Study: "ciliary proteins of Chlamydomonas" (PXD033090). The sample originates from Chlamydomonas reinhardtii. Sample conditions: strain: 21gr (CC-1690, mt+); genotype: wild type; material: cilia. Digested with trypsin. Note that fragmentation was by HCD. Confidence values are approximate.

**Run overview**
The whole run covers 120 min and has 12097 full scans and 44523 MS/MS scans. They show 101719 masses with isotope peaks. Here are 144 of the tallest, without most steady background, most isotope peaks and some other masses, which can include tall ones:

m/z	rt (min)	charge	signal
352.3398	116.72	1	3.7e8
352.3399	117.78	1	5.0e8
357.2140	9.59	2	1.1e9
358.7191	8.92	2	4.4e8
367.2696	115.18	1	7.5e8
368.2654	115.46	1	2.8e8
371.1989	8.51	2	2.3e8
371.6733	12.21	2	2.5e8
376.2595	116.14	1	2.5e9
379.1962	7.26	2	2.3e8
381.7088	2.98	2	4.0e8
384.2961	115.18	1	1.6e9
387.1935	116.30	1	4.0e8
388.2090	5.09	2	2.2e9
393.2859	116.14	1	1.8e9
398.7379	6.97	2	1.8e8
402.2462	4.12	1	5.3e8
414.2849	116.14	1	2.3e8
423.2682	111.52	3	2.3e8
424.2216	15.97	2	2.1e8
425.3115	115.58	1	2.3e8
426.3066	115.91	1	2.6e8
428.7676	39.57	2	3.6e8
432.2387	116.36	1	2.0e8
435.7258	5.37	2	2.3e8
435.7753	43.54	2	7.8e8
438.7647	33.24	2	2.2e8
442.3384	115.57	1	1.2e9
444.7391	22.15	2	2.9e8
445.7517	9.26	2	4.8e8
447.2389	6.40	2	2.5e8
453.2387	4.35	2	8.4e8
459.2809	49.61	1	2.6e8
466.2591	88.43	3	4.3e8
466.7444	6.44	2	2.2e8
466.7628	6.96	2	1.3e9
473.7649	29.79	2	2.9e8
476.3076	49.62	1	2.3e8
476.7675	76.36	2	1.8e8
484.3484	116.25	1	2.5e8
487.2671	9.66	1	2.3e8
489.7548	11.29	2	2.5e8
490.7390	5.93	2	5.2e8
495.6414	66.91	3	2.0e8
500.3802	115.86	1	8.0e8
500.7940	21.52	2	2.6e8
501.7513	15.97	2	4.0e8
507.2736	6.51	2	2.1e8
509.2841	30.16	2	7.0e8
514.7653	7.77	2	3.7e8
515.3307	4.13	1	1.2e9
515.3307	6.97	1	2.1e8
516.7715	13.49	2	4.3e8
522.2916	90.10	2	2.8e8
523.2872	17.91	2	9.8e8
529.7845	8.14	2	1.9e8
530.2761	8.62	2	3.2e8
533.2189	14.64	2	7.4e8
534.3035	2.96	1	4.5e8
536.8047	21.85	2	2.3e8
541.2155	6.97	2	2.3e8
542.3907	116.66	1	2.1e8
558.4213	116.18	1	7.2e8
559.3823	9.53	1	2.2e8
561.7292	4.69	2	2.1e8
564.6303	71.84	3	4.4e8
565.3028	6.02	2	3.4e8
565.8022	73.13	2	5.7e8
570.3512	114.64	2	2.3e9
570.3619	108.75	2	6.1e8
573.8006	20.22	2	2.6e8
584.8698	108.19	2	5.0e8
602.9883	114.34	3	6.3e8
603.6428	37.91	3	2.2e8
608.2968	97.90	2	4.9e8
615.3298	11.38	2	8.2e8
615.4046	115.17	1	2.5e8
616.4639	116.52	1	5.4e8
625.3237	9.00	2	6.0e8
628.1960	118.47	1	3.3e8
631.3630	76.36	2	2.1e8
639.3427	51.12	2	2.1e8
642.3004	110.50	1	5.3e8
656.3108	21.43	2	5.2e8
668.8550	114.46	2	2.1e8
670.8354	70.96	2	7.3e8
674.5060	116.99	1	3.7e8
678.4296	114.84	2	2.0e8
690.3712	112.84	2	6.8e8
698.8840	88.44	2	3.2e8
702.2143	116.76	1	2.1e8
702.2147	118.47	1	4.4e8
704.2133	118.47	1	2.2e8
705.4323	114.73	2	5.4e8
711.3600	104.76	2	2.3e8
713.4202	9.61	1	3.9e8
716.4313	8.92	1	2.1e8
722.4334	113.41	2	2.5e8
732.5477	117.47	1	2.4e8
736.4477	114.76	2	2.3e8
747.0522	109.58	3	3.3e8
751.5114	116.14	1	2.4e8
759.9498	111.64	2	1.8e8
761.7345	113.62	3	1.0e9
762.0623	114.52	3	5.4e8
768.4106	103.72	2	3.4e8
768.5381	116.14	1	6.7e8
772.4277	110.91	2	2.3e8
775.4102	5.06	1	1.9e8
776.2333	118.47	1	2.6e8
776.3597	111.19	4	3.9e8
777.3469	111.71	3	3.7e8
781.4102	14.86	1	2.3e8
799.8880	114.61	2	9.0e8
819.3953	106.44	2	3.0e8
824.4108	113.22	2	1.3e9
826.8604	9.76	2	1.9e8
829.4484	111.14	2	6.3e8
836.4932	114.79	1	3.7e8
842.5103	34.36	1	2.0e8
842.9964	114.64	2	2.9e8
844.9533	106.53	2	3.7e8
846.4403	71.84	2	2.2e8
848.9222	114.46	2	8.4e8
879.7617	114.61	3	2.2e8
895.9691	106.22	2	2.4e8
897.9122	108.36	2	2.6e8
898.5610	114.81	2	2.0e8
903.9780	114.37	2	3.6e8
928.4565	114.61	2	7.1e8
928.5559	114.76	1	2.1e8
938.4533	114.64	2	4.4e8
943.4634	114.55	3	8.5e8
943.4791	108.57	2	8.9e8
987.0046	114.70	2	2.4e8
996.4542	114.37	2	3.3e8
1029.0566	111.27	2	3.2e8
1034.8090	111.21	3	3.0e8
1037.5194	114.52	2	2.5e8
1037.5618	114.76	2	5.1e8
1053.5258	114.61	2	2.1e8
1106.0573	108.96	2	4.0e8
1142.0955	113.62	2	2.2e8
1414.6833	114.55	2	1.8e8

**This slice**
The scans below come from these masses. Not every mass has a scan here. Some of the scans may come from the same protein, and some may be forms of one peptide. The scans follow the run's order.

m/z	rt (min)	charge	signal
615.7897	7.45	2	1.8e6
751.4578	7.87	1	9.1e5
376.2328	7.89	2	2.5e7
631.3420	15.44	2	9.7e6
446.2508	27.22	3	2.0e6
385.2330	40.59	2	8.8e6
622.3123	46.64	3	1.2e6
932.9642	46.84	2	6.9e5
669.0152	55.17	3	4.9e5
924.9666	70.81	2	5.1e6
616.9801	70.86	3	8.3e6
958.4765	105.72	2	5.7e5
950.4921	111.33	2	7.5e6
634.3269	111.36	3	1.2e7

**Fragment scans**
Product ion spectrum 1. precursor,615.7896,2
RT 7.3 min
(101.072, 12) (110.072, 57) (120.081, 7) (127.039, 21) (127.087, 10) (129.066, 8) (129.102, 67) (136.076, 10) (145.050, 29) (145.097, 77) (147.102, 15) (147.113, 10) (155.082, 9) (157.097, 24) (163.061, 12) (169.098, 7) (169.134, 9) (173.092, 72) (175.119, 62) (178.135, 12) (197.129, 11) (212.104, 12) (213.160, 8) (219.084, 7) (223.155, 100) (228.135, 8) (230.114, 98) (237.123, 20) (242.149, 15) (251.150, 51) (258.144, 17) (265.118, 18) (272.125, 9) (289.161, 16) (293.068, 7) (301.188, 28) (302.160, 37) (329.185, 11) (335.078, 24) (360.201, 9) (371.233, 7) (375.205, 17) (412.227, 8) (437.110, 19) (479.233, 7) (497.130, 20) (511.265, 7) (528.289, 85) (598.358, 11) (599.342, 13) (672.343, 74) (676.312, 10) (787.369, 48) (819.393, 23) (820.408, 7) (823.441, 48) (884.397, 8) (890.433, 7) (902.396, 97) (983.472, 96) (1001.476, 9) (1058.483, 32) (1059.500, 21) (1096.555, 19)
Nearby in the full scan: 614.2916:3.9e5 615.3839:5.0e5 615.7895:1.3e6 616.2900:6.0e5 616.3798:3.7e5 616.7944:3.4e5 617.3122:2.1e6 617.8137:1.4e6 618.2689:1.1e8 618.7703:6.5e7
Assignments: 230.114 b3+, 902.396 y10+, 528.289 y6+, 145.097 a2+, 672.343 y8+, 173.092 b2+, 129.102 int. GV-CO, 175.119 y1+, 787.369 y9+, 1058.483 y12+, 301.188 a4+, 157.097 int. GV, 289.161 y3+, 212.104 b3-H2O+, 101.072 int. AG-CO, 329.185 b4+, 360.201 y4+, 272.125 int. GVD, 155.082 b2-H2O+, 228.135 int. AGV, 129.066 int. AG, 169.098 int. PA, 511.265 y6-NH3+
Likeliest peptide: TAGVDDSGPAAGGR
Est. probability: 0.80
Also possible: TAGVDDGSPAAGGR (confidence 0.05)
The evidence is split between these peptides.

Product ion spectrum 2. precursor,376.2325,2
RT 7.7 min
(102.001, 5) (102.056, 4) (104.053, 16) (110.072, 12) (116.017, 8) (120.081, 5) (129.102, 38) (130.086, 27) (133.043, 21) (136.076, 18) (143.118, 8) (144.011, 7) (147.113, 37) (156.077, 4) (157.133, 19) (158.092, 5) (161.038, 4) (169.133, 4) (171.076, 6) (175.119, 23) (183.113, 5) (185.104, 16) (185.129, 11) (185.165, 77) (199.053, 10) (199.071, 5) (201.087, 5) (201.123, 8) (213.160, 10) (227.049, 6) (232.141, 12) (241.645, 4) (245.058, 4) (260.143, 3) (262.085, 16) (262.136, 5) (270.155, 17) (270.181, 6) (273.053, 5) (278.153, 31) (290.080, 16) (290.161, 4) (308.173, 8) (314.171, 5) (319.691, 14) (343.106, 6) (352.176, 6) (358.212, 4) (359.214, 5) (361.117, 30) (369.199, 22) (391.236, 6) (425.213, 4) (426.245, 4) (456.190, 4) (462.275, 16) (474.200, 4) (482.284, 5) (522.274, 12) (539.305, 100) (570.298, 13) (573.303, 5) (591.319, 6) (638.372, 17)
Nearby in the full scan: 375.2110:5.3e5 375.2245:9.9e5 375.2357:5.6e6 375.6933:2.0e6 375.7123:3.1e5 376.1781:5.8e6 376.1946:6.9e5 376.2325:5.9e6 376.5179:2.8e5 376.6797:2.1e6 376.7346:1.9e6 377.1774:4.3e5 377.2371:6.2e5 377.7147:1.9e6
Assignments: 539.305 y5+, 185.165 a2+, 175.119 y1+, 369.199 y3+, 638.372 y6+, 270.155 y5++, 319.691 y6++, 110.072 immonium H, 232.141 y2+, 522.274 y5-NH3+, 213.160 b2+, 308.173 int. GLH, 270.181 b3+, 352.176 y3-NH3+, 482.284 y4+, 158.092 y1-NH3+, 241.645 y4++
Likeliest peptide: LVGLHGR
Est. probability: 0.99
Also possible: none close
From: PAS domain-containing protein (CHLRE_08g362100v5, A0A2K3DGM5)

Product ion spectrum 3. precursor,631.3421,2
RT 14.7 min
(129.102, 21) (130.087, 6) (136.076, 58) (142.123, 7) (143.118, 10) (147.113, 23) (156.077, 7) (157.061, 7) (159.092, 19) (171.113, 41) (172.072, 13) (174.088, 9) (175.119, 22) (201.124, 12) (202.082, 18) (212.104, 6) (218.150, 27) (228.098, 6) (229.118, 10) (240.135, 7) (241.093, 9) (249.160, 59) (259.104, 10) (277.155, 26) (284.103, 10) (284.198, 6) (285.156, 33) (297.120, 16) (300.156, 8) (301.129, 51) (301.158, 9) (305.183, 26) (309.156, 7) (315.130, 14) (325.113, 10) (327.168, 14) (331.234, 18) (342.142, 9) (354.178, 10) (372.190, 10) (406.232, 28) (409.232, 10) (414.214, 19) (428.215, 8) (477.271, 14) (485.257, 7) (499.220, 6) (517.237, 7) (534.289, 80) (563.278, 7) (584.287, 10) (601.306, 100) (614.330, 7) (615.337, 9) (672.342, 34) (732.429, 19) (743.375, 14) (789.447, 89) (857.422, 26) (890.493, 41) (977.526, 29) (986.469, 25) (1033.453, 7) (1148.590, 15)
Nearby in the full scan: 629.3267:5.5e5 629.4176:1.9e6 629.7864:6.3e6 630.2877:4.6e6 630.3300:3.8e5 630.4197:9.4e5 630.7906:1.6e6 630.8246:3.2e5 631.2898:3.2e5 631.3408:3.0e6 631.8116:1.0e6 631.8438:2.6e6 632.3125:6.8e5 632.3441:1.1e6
Assignments: 789.447 y9+, 534.289 y6+, 890.493 y10+, 171.113 b2+, 285.156 b3+, 977.526 y11+, 406.232 y4+, 218.150 y2+, 305.183 y3+, 147.113 y1+, 129.102 y1-H2O+, 732.429 y8+, 202.082 int. NS, 1148.590 y13+, 477.271 y5+, 172.072 int. GN, 201.124 y2-NH3+, 372.190 b4+, 143.118 a2+, 259.104 int. GNS, 354.178 b4-H2O+, 174.088 int. NS-CO, 241.093 int. GNS-H2O, 130.087 y1-NH3+
Likeliest peptide: LGNSTGVVGATSAK
Est. probability: 0.99
Also possible: none close
From: PAS domain-containing protein (CHLRE_08g362100v5, A0A2K3DGM5)
Likely interfering peptide: YLENAAPGGAGSR (2+, m/z 631.81): 175.119 y1+, 277.155 b2+, 601.306 y7+, 672.342 y8+, 743.375 y9+, 857.422 y10+, 986.469 y11+

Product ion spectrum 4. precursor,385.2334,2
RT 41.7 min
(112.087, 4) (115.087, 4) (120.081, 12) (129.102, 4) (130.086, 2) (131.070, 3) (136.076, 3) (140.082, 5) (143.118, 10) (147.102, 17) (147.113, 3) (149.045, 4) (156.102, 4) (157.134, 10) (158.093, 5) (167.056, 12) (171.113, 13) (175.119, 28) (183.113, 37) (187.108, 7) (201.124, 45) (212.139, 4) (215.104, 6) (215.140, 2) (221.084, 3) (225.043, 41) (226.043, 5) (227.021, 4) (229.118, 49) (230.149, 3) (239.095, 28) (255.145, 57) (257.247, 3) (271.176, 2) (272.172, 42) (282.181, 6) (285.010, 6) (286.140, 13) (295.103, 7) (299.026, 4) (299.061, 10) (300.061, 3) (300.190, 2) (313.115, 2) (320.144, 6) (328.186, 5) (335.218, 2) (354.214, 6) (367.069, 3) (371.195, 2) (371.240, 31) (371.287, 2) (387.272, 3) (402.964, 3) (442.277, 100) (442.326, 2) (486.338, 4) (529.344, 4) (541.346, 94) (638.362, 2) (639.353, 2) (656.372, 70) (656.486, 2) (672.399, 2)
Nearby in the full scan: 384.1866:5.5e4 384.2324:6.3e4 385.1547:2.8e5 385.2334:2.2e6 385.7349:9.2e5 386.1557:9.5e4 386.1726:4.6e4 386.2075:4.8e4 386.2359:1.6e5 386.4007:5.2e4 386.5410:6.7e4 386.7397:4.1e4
Assignments: 442.277 y4+, 541.346 y5+, 656.372 y6+, 255.145 y2-NH3+, 229.118 b2+, 201.124 a2+, 272.172 y2+, 371.240 y3+, 175.119 y1+, 171.113 int. VA, 286.140 int. DVA, 143.118 int. VA-CO, 187.108 int. DV-CO, 215.104 int. DV, 354.214 y3-NH3+, 158.093 y1-NH3+, 328.186 b3+, 112.087 immonium R-NH3, 271.176 y5++, 300.190 a3+, 639.353 y6-NH3+, 638.362 y6-H2O+
Likeliest peptide: LDVAVPR
Est. probability: 0.99
Also possible: none close
From: PAS domain-containing protein (CHLRE_08g362100v5, A0A2K3DGM5)

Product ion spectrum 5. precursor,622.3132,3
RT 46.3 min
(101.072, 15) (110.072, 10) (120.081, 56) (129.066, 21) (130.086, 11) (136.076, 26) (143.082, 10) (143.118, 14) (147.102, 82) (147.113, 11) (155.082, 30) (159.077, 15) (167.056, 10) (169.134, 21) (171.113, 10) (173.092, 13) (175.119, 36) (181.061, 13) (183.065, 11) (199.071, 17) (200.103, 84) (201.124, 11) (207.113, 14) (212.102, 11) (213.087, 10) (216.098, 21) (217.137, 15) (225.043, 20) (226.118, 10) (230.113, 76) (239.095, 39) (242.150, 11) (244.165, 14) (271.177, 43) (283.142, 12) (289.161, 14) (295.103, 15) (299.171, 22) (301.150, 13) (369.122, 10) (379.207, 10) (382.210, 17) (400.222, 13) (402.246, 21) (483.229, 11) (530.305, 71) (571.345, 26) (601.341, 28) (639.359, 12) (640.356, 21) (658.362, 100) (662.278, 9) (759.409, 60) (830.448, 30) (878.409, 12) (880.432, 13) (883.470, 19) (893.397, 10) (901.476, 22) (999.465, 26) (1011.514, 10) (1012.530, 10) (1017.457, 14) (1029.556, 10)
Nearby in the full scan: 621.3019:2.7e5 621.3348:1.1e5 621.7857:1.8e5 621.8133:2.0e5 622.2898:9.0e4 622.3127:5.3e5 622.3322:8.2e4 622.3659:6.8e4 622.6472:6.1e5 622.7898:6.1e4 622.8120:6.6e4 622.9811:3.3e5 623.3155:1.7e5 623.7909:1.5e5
Assignments: 658.362 y7+, 200.103 b3+, 230.113 int. ATG, 530.305 y5+, 759.409 y8+, 271.177 a4+, 175.119 y1+, 830.448 y9+, 155.082 int. AT-H2O, 601.341 y6+, 299.171 b4+, 901.476 y10+, 129.066 b2+, 402.246 y3+, 883.470 y10-H2O+, 382.210 b5-H2O+, 101.072 a2+, 159.077 int. TG, 143.118 int. AV-CO, 1017.457 b12-H2O+, 289.161 y2+, 173.092 int. AT, 400.222 b5+, 301.150 int. AATG, 242.150 int. GAL, 201.124 int. VT, 212.102 int. ATG-H2O, 171.113 int. AV, 893.397 b10+, 143.082 int. AA
Likeliest peptide: AGAVTSTTM[+15.9949]GAAATGAGALNR
Est. probability: 0.99
Also possible: none close
From: PAS domain-containing protein (CHLRE_08g362100v5, A0A2K3DGM5)

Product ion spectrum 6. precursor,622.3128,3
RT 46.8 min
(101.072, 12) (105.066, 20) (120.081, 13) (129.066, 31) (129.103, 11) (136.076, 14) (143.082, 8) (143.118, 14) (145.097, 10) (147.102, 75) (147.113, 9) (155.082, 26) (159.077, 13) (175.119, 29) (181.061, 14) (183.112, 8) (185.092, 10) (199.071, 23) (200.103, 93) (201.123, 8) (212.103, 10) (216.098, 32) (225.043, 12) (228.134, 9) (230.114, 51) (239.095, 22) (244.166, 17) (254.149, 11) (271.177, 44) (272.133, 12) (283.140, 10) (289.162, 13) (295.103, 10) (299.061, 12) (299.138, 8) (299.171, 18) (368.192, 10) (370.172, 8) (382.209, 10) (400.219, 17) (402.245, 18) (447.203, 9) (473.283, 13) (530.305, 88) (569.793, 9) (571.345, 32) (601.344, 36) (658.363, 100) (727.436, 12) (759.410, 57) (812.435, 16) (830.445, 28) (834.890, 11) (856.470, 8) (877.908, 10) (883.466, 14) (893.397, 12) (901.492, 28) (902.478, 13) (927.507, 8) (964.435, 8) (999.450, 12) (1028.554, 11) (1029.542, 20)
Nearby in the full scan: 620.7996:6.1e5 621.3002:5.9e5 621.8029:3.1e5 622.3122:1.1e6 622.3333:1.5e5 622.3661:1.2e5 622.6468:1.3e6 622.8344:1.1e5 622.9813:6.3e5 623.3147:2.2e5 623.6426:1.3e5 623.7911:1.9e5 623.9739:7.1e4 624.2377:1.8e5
The same precursor as scan 5. Recurring here: that scan's y2+, y3+, y5+, y6+, y7+, y8+, y9+ and y10+.
Assignments: 658.363 y7+, 200.103 b3+, 530.305 y5+, 759.410 y8+, 230.114 int. ATG, 271.177 a4+, 601.344 y6+, 129.066 b2+, 175.119 y1+, 830.445 y9+, 901.492 y10+, 1029.542 y12+, 402.245 y3+, 299.171 b4+, 400.219 b5+, 812.435 y9-H2O+, 883.466 y10-H2O+, 473.283 y4+, 289.162 y2+, 159.077 int. TG, 893.397 b10+, 272.133 y2-NH3+, 101.072 a2+, 382.209 b5-H2O+, 212.103 int. ATG-H2O, 228.134 int. LN, 201.123 int. VT, 964.435 b11+, 183.112 int. VT-H2O, 143.082 int. AA
Likeliest peptide: AGAVTSTTM[+15.9949]GAAATGAGALNR
Est. probability: 0.99
Also possible: none close
From: PAS domain-containing protein (CHLRE_08g362100v5, A0A2K3DGM5)

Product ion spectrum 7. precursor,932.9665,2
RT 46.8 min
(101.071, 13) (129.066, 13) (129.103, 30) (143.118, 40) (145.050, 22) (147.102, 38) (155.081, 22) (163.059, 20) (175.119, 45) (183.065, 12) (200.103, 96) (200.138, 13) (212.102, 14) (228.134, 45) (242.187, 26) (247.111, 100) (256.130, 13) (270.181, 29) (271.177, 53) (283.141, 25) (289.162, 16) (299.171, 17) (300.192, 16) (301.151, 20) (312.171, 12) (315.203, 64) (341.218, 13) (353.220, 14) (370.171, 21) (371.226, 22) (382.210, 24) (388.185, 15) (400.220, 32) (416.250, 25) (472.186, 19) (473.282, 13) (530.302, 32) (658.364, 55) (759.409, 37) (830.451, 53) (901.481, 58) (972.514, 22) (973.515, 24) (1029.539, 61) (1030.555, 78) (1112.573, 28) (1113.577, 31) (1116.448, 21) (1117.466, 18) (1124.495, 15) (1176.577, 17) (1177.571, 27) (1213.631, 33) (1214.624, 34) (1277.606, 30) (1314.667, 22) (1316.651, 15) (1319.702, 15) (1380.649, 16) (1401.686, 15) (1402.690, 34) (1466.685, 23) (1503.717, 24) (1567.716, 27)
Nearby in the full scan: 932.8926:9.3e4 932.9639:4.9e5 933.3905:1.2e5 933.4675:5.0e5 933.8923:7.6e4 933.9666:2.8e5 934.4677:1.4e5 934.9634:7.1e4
The same neutral mass as scan 5, in a different charge state. Recurring here: scan 5's b5+, y1+, y2+, y5+, y7+, y8+, y9+ and y10+.
Assignments: 200.103 b3+, 1029.539 y12+, 901.481 y10+, 658.364 y7+, 830.451 y9+, 271.177 a4+, 175.119 y1+, 228.134 int. GAV, 759.409 y8+, 1214.624 y14-CH4SO+ M+1, 1213.631 y14-CH4SO+, 530.302 y5+, 400.220 b5+, 1113.577 y13-CH4SO+ M+1, 1277.606 y14+, 1112.573 y13-CH4SO+, 382.210 b5-H2O+, 973.515 y11+ M+1, 972.514 y11+, 1314.667 y15-CH4SO+, 301.151 int. AATG, 1176.577 y13+, 299.171 b4+, 289.162 y2+, 473.282 y4+, 101.071 a2+, 129.066 b2+
Likeliest peptide: AGAVTSTTM[+15.9949]GAAATGAGALNR
Est. probability: 0.99
Also possible: none close
From: PAS domain-containing protein (CHLRE_08g362100v5, A0A2K3DGM5)

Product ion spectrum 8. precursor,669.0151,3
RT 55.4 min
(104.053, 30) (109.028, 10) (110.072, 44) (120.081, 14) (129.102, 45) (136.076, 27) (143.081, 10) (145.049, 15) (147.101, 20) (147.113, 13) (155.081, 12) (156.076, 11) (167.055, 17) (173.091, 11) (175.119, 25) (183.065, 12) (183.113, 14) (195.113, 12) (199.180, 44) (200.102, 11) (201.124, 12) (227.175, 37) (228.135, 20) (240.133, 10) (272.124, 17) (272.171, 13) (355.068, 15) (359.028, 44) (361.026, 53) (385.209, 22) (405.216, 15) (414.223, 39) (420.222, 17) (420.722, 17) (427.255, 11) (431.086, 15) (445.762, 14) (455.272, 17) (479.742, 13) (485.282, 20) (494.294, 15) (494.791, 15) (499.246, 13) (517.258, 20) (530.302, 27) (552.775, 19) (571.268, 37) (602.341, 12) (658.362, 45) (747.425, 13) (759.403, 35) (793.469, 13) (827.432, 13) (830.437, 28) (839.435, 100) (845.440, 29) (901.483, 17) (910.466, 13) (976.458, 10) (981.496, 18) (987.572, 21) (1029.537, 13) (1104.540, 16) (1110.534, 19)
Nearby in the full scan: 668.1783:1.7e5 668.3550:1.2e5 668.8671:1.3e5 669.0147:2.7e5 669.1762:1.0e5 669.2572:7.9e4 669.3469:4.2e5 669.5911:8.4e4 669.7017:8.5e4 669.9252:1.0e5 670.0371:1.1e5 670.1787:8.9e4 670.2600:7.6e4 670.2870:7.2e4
Compared with scan 7, the neutral mass is about 140.11 Da heavier. Recurring here: that scan's y1+, y5+, y7+, y8+, y9+, y10+ and y12+.
Assignments: 658.362 y7+, 414.223 b9-H2O++, 759.403 y8+, 104.053 immonium M, 845.440 b9+, 830.437 y9+, 530.302 y5+, 175.119 y1+, 517.258 b11++, 228.135 int. GAV, 552.775 b12++, 455.272 b5+, 901.483 y10+, 1104.540 b12+, 1029.537 y12+, 479.742 b10-H2O++, 827.432 b9-H2O+, 200.102 int. AGA
Likeliest peptide: RAGAVTSTTMGAAATGAGALNR
Est. probability: 0.90
Also possible: none close
From: PAS domain-containing protein (CHLRE_08g362100v5, A0A2K3DGM5)

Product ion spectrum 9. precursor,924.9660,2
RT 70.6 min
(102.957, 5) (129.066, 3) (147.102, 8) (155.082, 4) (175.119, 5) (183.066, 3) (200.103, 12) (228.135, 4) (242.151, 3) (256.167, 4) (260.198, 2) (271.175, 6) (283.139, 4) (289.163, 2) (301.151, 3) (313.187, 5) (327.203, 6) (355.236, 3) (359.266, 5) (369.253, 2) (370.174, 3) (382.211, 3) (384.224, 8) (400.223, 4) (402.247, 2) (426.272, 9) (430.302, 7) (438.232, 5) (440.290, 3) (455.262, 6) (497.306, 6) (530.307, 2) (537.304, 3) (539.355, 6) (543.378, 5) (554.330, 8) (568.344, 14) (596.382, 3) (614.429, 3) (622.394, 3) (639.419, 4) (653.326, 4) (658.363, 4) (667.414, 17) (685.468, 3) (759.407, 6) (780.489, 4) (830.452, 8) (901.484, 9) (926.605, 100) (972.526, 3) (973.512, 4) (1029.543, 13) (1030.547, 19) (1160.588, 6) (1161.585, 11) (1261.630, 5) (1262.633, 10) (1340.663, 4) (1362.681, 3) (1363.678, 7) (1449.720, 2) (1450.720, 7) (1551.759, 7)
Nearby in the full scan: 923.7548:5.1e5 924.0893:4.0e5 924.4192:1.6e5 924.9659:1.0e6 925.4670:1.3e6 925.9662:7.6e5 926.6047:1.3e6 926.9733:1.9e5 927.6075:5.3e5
Against scan 6, this peptide measures about 16.00 Da lighter. Recurring here: that scan's y2+, y3+, y5+, y7+, y8+, y9+, y10+ and y12+.
Assignments: 1029.543 y12+, 200.103 b3+, 901.484 y10+, 830.452 y9+, 1160.588 y13+, 759.407 y8+, 1261.630 y14+, 313.187 int. AGAL, 175.119 y1+, 658.363 y7+, 400.223 b5+, 228.135 int. GAV, 301.151 int. AATG, 242.151 int. GAL, 1362.681 y15+, 972.526 y11+, 129.066 b2+, 382.211 b5-H2O+, 289.163 y2+, 530.307 y5+, 402.247 y3+, 1449.720 y16+
Likeliest peptide: AGAVTSTTMGAAATGAGALNR
Est. probability: 0.95
Also possible: none close
From: PAS domain-containing protein (CHLRE_08g362100v5, A0A2K3DGM5)

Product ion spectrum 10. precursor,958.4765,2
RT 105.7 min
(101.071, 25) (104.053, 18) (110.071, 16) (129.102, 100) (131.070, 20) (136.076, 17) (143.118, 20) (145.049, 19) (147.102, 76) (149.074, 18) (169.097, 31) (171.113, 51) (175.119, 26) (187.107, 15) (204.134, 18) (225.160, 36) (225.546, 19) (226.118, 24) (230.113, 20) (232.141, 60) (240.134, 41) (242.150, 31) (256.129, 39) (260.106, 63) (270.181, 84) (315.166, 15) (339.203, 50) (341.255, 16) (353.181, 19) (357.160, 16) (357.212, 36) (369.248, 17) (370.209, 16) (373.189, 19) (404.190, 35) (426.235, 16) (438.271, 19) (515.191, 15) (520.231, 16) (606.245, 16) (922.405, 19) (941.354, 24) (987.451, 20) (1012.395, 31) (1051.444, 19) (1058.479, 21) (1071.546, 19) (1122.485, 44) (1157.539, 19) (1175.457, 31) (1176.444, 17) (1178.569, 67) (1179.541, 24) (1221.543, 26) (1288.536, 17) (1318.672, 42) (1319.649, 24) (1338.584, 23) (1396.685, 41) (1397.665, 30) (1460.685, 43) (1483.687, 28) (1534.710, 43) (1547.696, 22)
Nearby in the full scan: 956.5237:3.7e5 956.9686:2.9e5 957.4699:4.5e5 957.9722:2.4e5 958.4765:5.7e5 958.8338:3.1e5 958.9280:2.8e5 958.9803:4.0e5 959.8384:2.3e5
Assignments: 270.181 b3+, 171.113 b2+, 339.203 int. PAAV, 1122.485 y11+, 1460.685 y15+, 1396.685 y15-CH4SO+, 240.134 int. PAA, 256.129 int. SPA, 357.212 int. AVVS, 242.150 int. AAV, 1221.543 y12+, 175.119 y1+, 1547.696 y16+, 1058.479 y11-CH4SO+, 143.118 a2+, 987.451 y10-CH4SO+, 438.271 b5-H2O+, 1051.444 y10+, 922.405 y9+, 104.053 immonium M, 369.248 b4+, 341.255 a4+
Likeliest peptide: VAVVSPAAVAEAEAM[+15.9949]GNASR
Est. probability: 0.90
Also possible: none close
From: PAS domain-containing protein (CHLRE_08g362100v5, A0A2K3DGM5)

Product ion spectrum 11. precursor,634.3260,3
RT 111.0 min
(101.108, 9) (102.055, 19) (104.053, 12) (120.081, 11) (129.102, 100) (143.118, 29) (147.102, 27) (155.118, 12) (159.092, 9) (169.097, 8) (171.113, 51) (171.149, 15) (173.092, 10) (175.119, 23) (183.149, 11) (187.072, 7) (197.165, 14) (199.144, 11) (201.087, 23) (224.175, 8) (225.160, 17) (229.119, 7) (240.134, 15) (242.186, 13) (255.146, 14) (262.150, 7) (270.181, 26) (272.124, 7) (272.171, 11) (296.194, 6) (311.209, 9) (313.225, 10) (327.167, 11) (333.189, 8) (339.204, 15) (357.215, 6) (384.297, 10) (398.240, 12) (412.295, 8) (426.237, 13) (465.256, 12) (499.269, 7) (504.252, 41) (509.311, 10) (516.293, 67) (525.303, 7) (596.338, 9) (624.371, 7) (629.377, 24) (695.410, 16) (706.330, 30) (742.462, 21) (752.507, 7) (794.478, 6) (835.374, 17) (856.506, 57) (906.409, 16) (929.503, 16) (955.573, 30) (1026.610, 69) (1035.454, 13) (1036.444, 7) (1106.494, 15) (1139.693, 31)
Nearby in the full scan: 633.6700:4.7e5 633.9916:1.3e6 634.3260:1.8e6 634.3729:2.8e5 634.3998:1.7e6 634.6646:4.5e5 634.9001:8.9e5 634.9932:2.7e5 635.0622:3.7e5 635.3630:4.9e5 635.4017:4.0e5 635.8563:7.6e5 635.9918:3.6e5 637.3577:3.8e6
Assignments: 171.113 b2+, 504.252 y5+, 706.330 y7+, 143.118 a2+, 270.181 b3+, 175.119 y1+, 102.055 immonium E, 835.374 y8+, 906.409 y9+, 695.410 b8+, 339.204 int. PAAV, 240.134 int. PAA, 1106.494 y11+, 242.186 a3+, 1035.454 y10+, 104.053 immonium M, 327.167 int. SPAA, 333.189 y3+, 262.150 y2+, 624.371 b7+, 272.124 int. AEA, 357.215 int. AVVS, 794.478 b9+
Likeliest peptide: VAVVSPAAVAEAEAMGNASR selected as M+1
Est. probability: 0.98
Also possible: none close
From: PAS domain-containing protein (CHLRE_08g362100v5, A0A2K3DGM5)

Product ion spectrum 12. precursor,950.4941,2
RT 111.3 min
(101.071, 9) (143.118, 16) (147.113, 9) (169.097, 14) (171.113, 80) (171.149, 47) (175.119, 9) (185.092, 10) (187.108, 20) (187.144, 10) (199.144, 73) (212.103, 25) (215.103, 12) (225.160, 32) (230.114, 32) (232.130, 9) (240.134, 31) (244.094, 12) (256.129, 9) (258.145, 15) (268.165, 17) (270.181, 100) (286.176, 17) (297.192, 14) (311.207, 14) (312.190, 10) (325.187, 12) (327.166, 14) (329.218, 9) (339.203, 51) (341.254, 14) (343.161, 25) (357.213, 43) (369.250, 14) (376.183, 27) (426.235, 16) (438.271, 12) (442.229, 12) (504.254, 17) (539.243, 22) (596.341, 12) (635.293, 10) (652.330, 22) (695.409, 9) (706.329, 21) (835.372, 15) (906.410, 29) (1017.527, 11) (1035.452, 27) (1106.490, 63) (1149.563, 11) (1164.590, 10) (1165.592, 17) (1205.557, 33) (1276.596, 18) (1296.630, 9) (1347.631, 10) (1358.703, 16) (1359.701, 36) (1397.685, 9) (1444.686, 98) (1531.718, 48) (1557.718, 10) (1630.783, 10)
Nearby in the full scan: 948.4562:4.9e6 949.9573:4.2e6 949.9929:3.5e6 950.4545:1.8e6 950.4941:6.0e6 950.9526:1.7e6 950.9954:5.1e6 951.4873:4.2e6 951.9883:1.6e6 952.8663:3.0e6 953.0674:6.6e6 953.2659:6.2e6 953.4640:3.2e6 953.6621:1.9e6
Relative to scan 10, the neutral mass is about 15.96 Da lighter. Shared peaks include scan 10's b2+, b3+, b4+ and y1+. Shifted by that mass: that scan's y12+ to 1205.557, y16+ to 1531.718.
Assignments: 270.181 b3+, 1444.686 y15+, 171.113 b2+, 199.144 int. VV, 1106.490 y11+, 339.203 int. PAAV, 1531.718 y16+, 171.149 int. VV-CO, 357.213 int. AVVS, 1205.557 y12+, 240.134 int. PAA, 906.410 y9+, 1035.452 y10+, 706.329 y7+, 187.108 int. VS, 1276.596 y13+, 504.254 y5+, 286.176 int. VVS, 268.165 int. VVS-H2O, 143.118 a2+, 835.372 y8+, 169.097 int. PA, 341.254 a4+, 327.166 int. SPAA, 369.250 b4+, 438.271 b5-H2O+, 635.293 y6+, 1347.631 y14+, 185.092 int. SP, 1630.783 y17+, 695.409 b8+, 175.119 y1+, 256.129 int. SPA
Likeliest peptide: VAVVSPAAVAEAEAMGNASR
Est. probability: 0.90
Also possible: none close
From: PAS domain-containing protein (CHLRE_08g362100v5, A0A2K3DGM5)

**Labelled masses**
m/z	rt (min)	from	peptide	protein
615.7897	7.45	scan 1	TAGVDDSGPAAGGR (uncertain)	-
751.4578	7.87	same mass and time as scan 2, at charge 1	LVGLHGR	PAS domain-containing protein (A0A2K3DGM5)
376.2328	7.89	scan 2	LVGLHGR	PAS domain-containing protein (A0A2K3DGM5)
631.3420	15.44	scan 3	LGNSTGVVGATSAK	PAS domain-containing protein (A0A2K3DGM5)
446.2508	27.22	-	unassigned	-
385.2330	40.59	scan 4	LDVAVPR	PAS domain-containing protein (A0A2K3DGM5)
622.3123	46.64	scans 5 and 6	AGAVTSTTM[+15.9949]GAAATGAGALNR	PAS domain-containing protein (A0A2K3DGM5)
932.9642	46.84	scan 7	AGAVTSTTM[+15.9949]GAAATGAGALNR	PAS domain-containing protein (A0A2K3DGM5)
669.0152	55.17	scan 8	RAGAVTSTTMGAAATGAGALNR	PAS domain-containing protein (A0A2K3DGM5)
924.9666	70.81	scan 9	AGAVTSTTMGAAATGAGALNR	PAS domain-containing protein (A0A2K3DGM5)
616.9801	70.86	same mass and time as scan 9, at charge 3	AGAVTSTTMGAAATGAGALNR	PAS domain-containing protein (A0A2K3DGM5)
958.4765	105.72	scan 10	VAVVSPAAVAEAEAM[+15.9949]GNASR	PAS domain-containing protein (A0A2K3DGM5)
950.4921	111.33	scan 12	VAVVSPAAVAEAEAMGNASR	PAS domain-containing protein (A0A2K3DGM5)
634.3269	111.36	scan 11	VAVVSPAAVAEAEAMGNASR selected as M+1	PAS domain-containing protein (A0A2K3DGM5)

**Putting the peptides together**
- Scans 2, 3, 4, 5, 6, 7, 8, 9, 10, 11 and 12: 6 peptides of PAS domain-containing protein (CHLRE_08g362100v5, A0A2K3DGM5). These scans cover residues 1018-1024, 1177-1198, 1204-1217, 1322-1341 and 1357-1363 of its 2848 residues.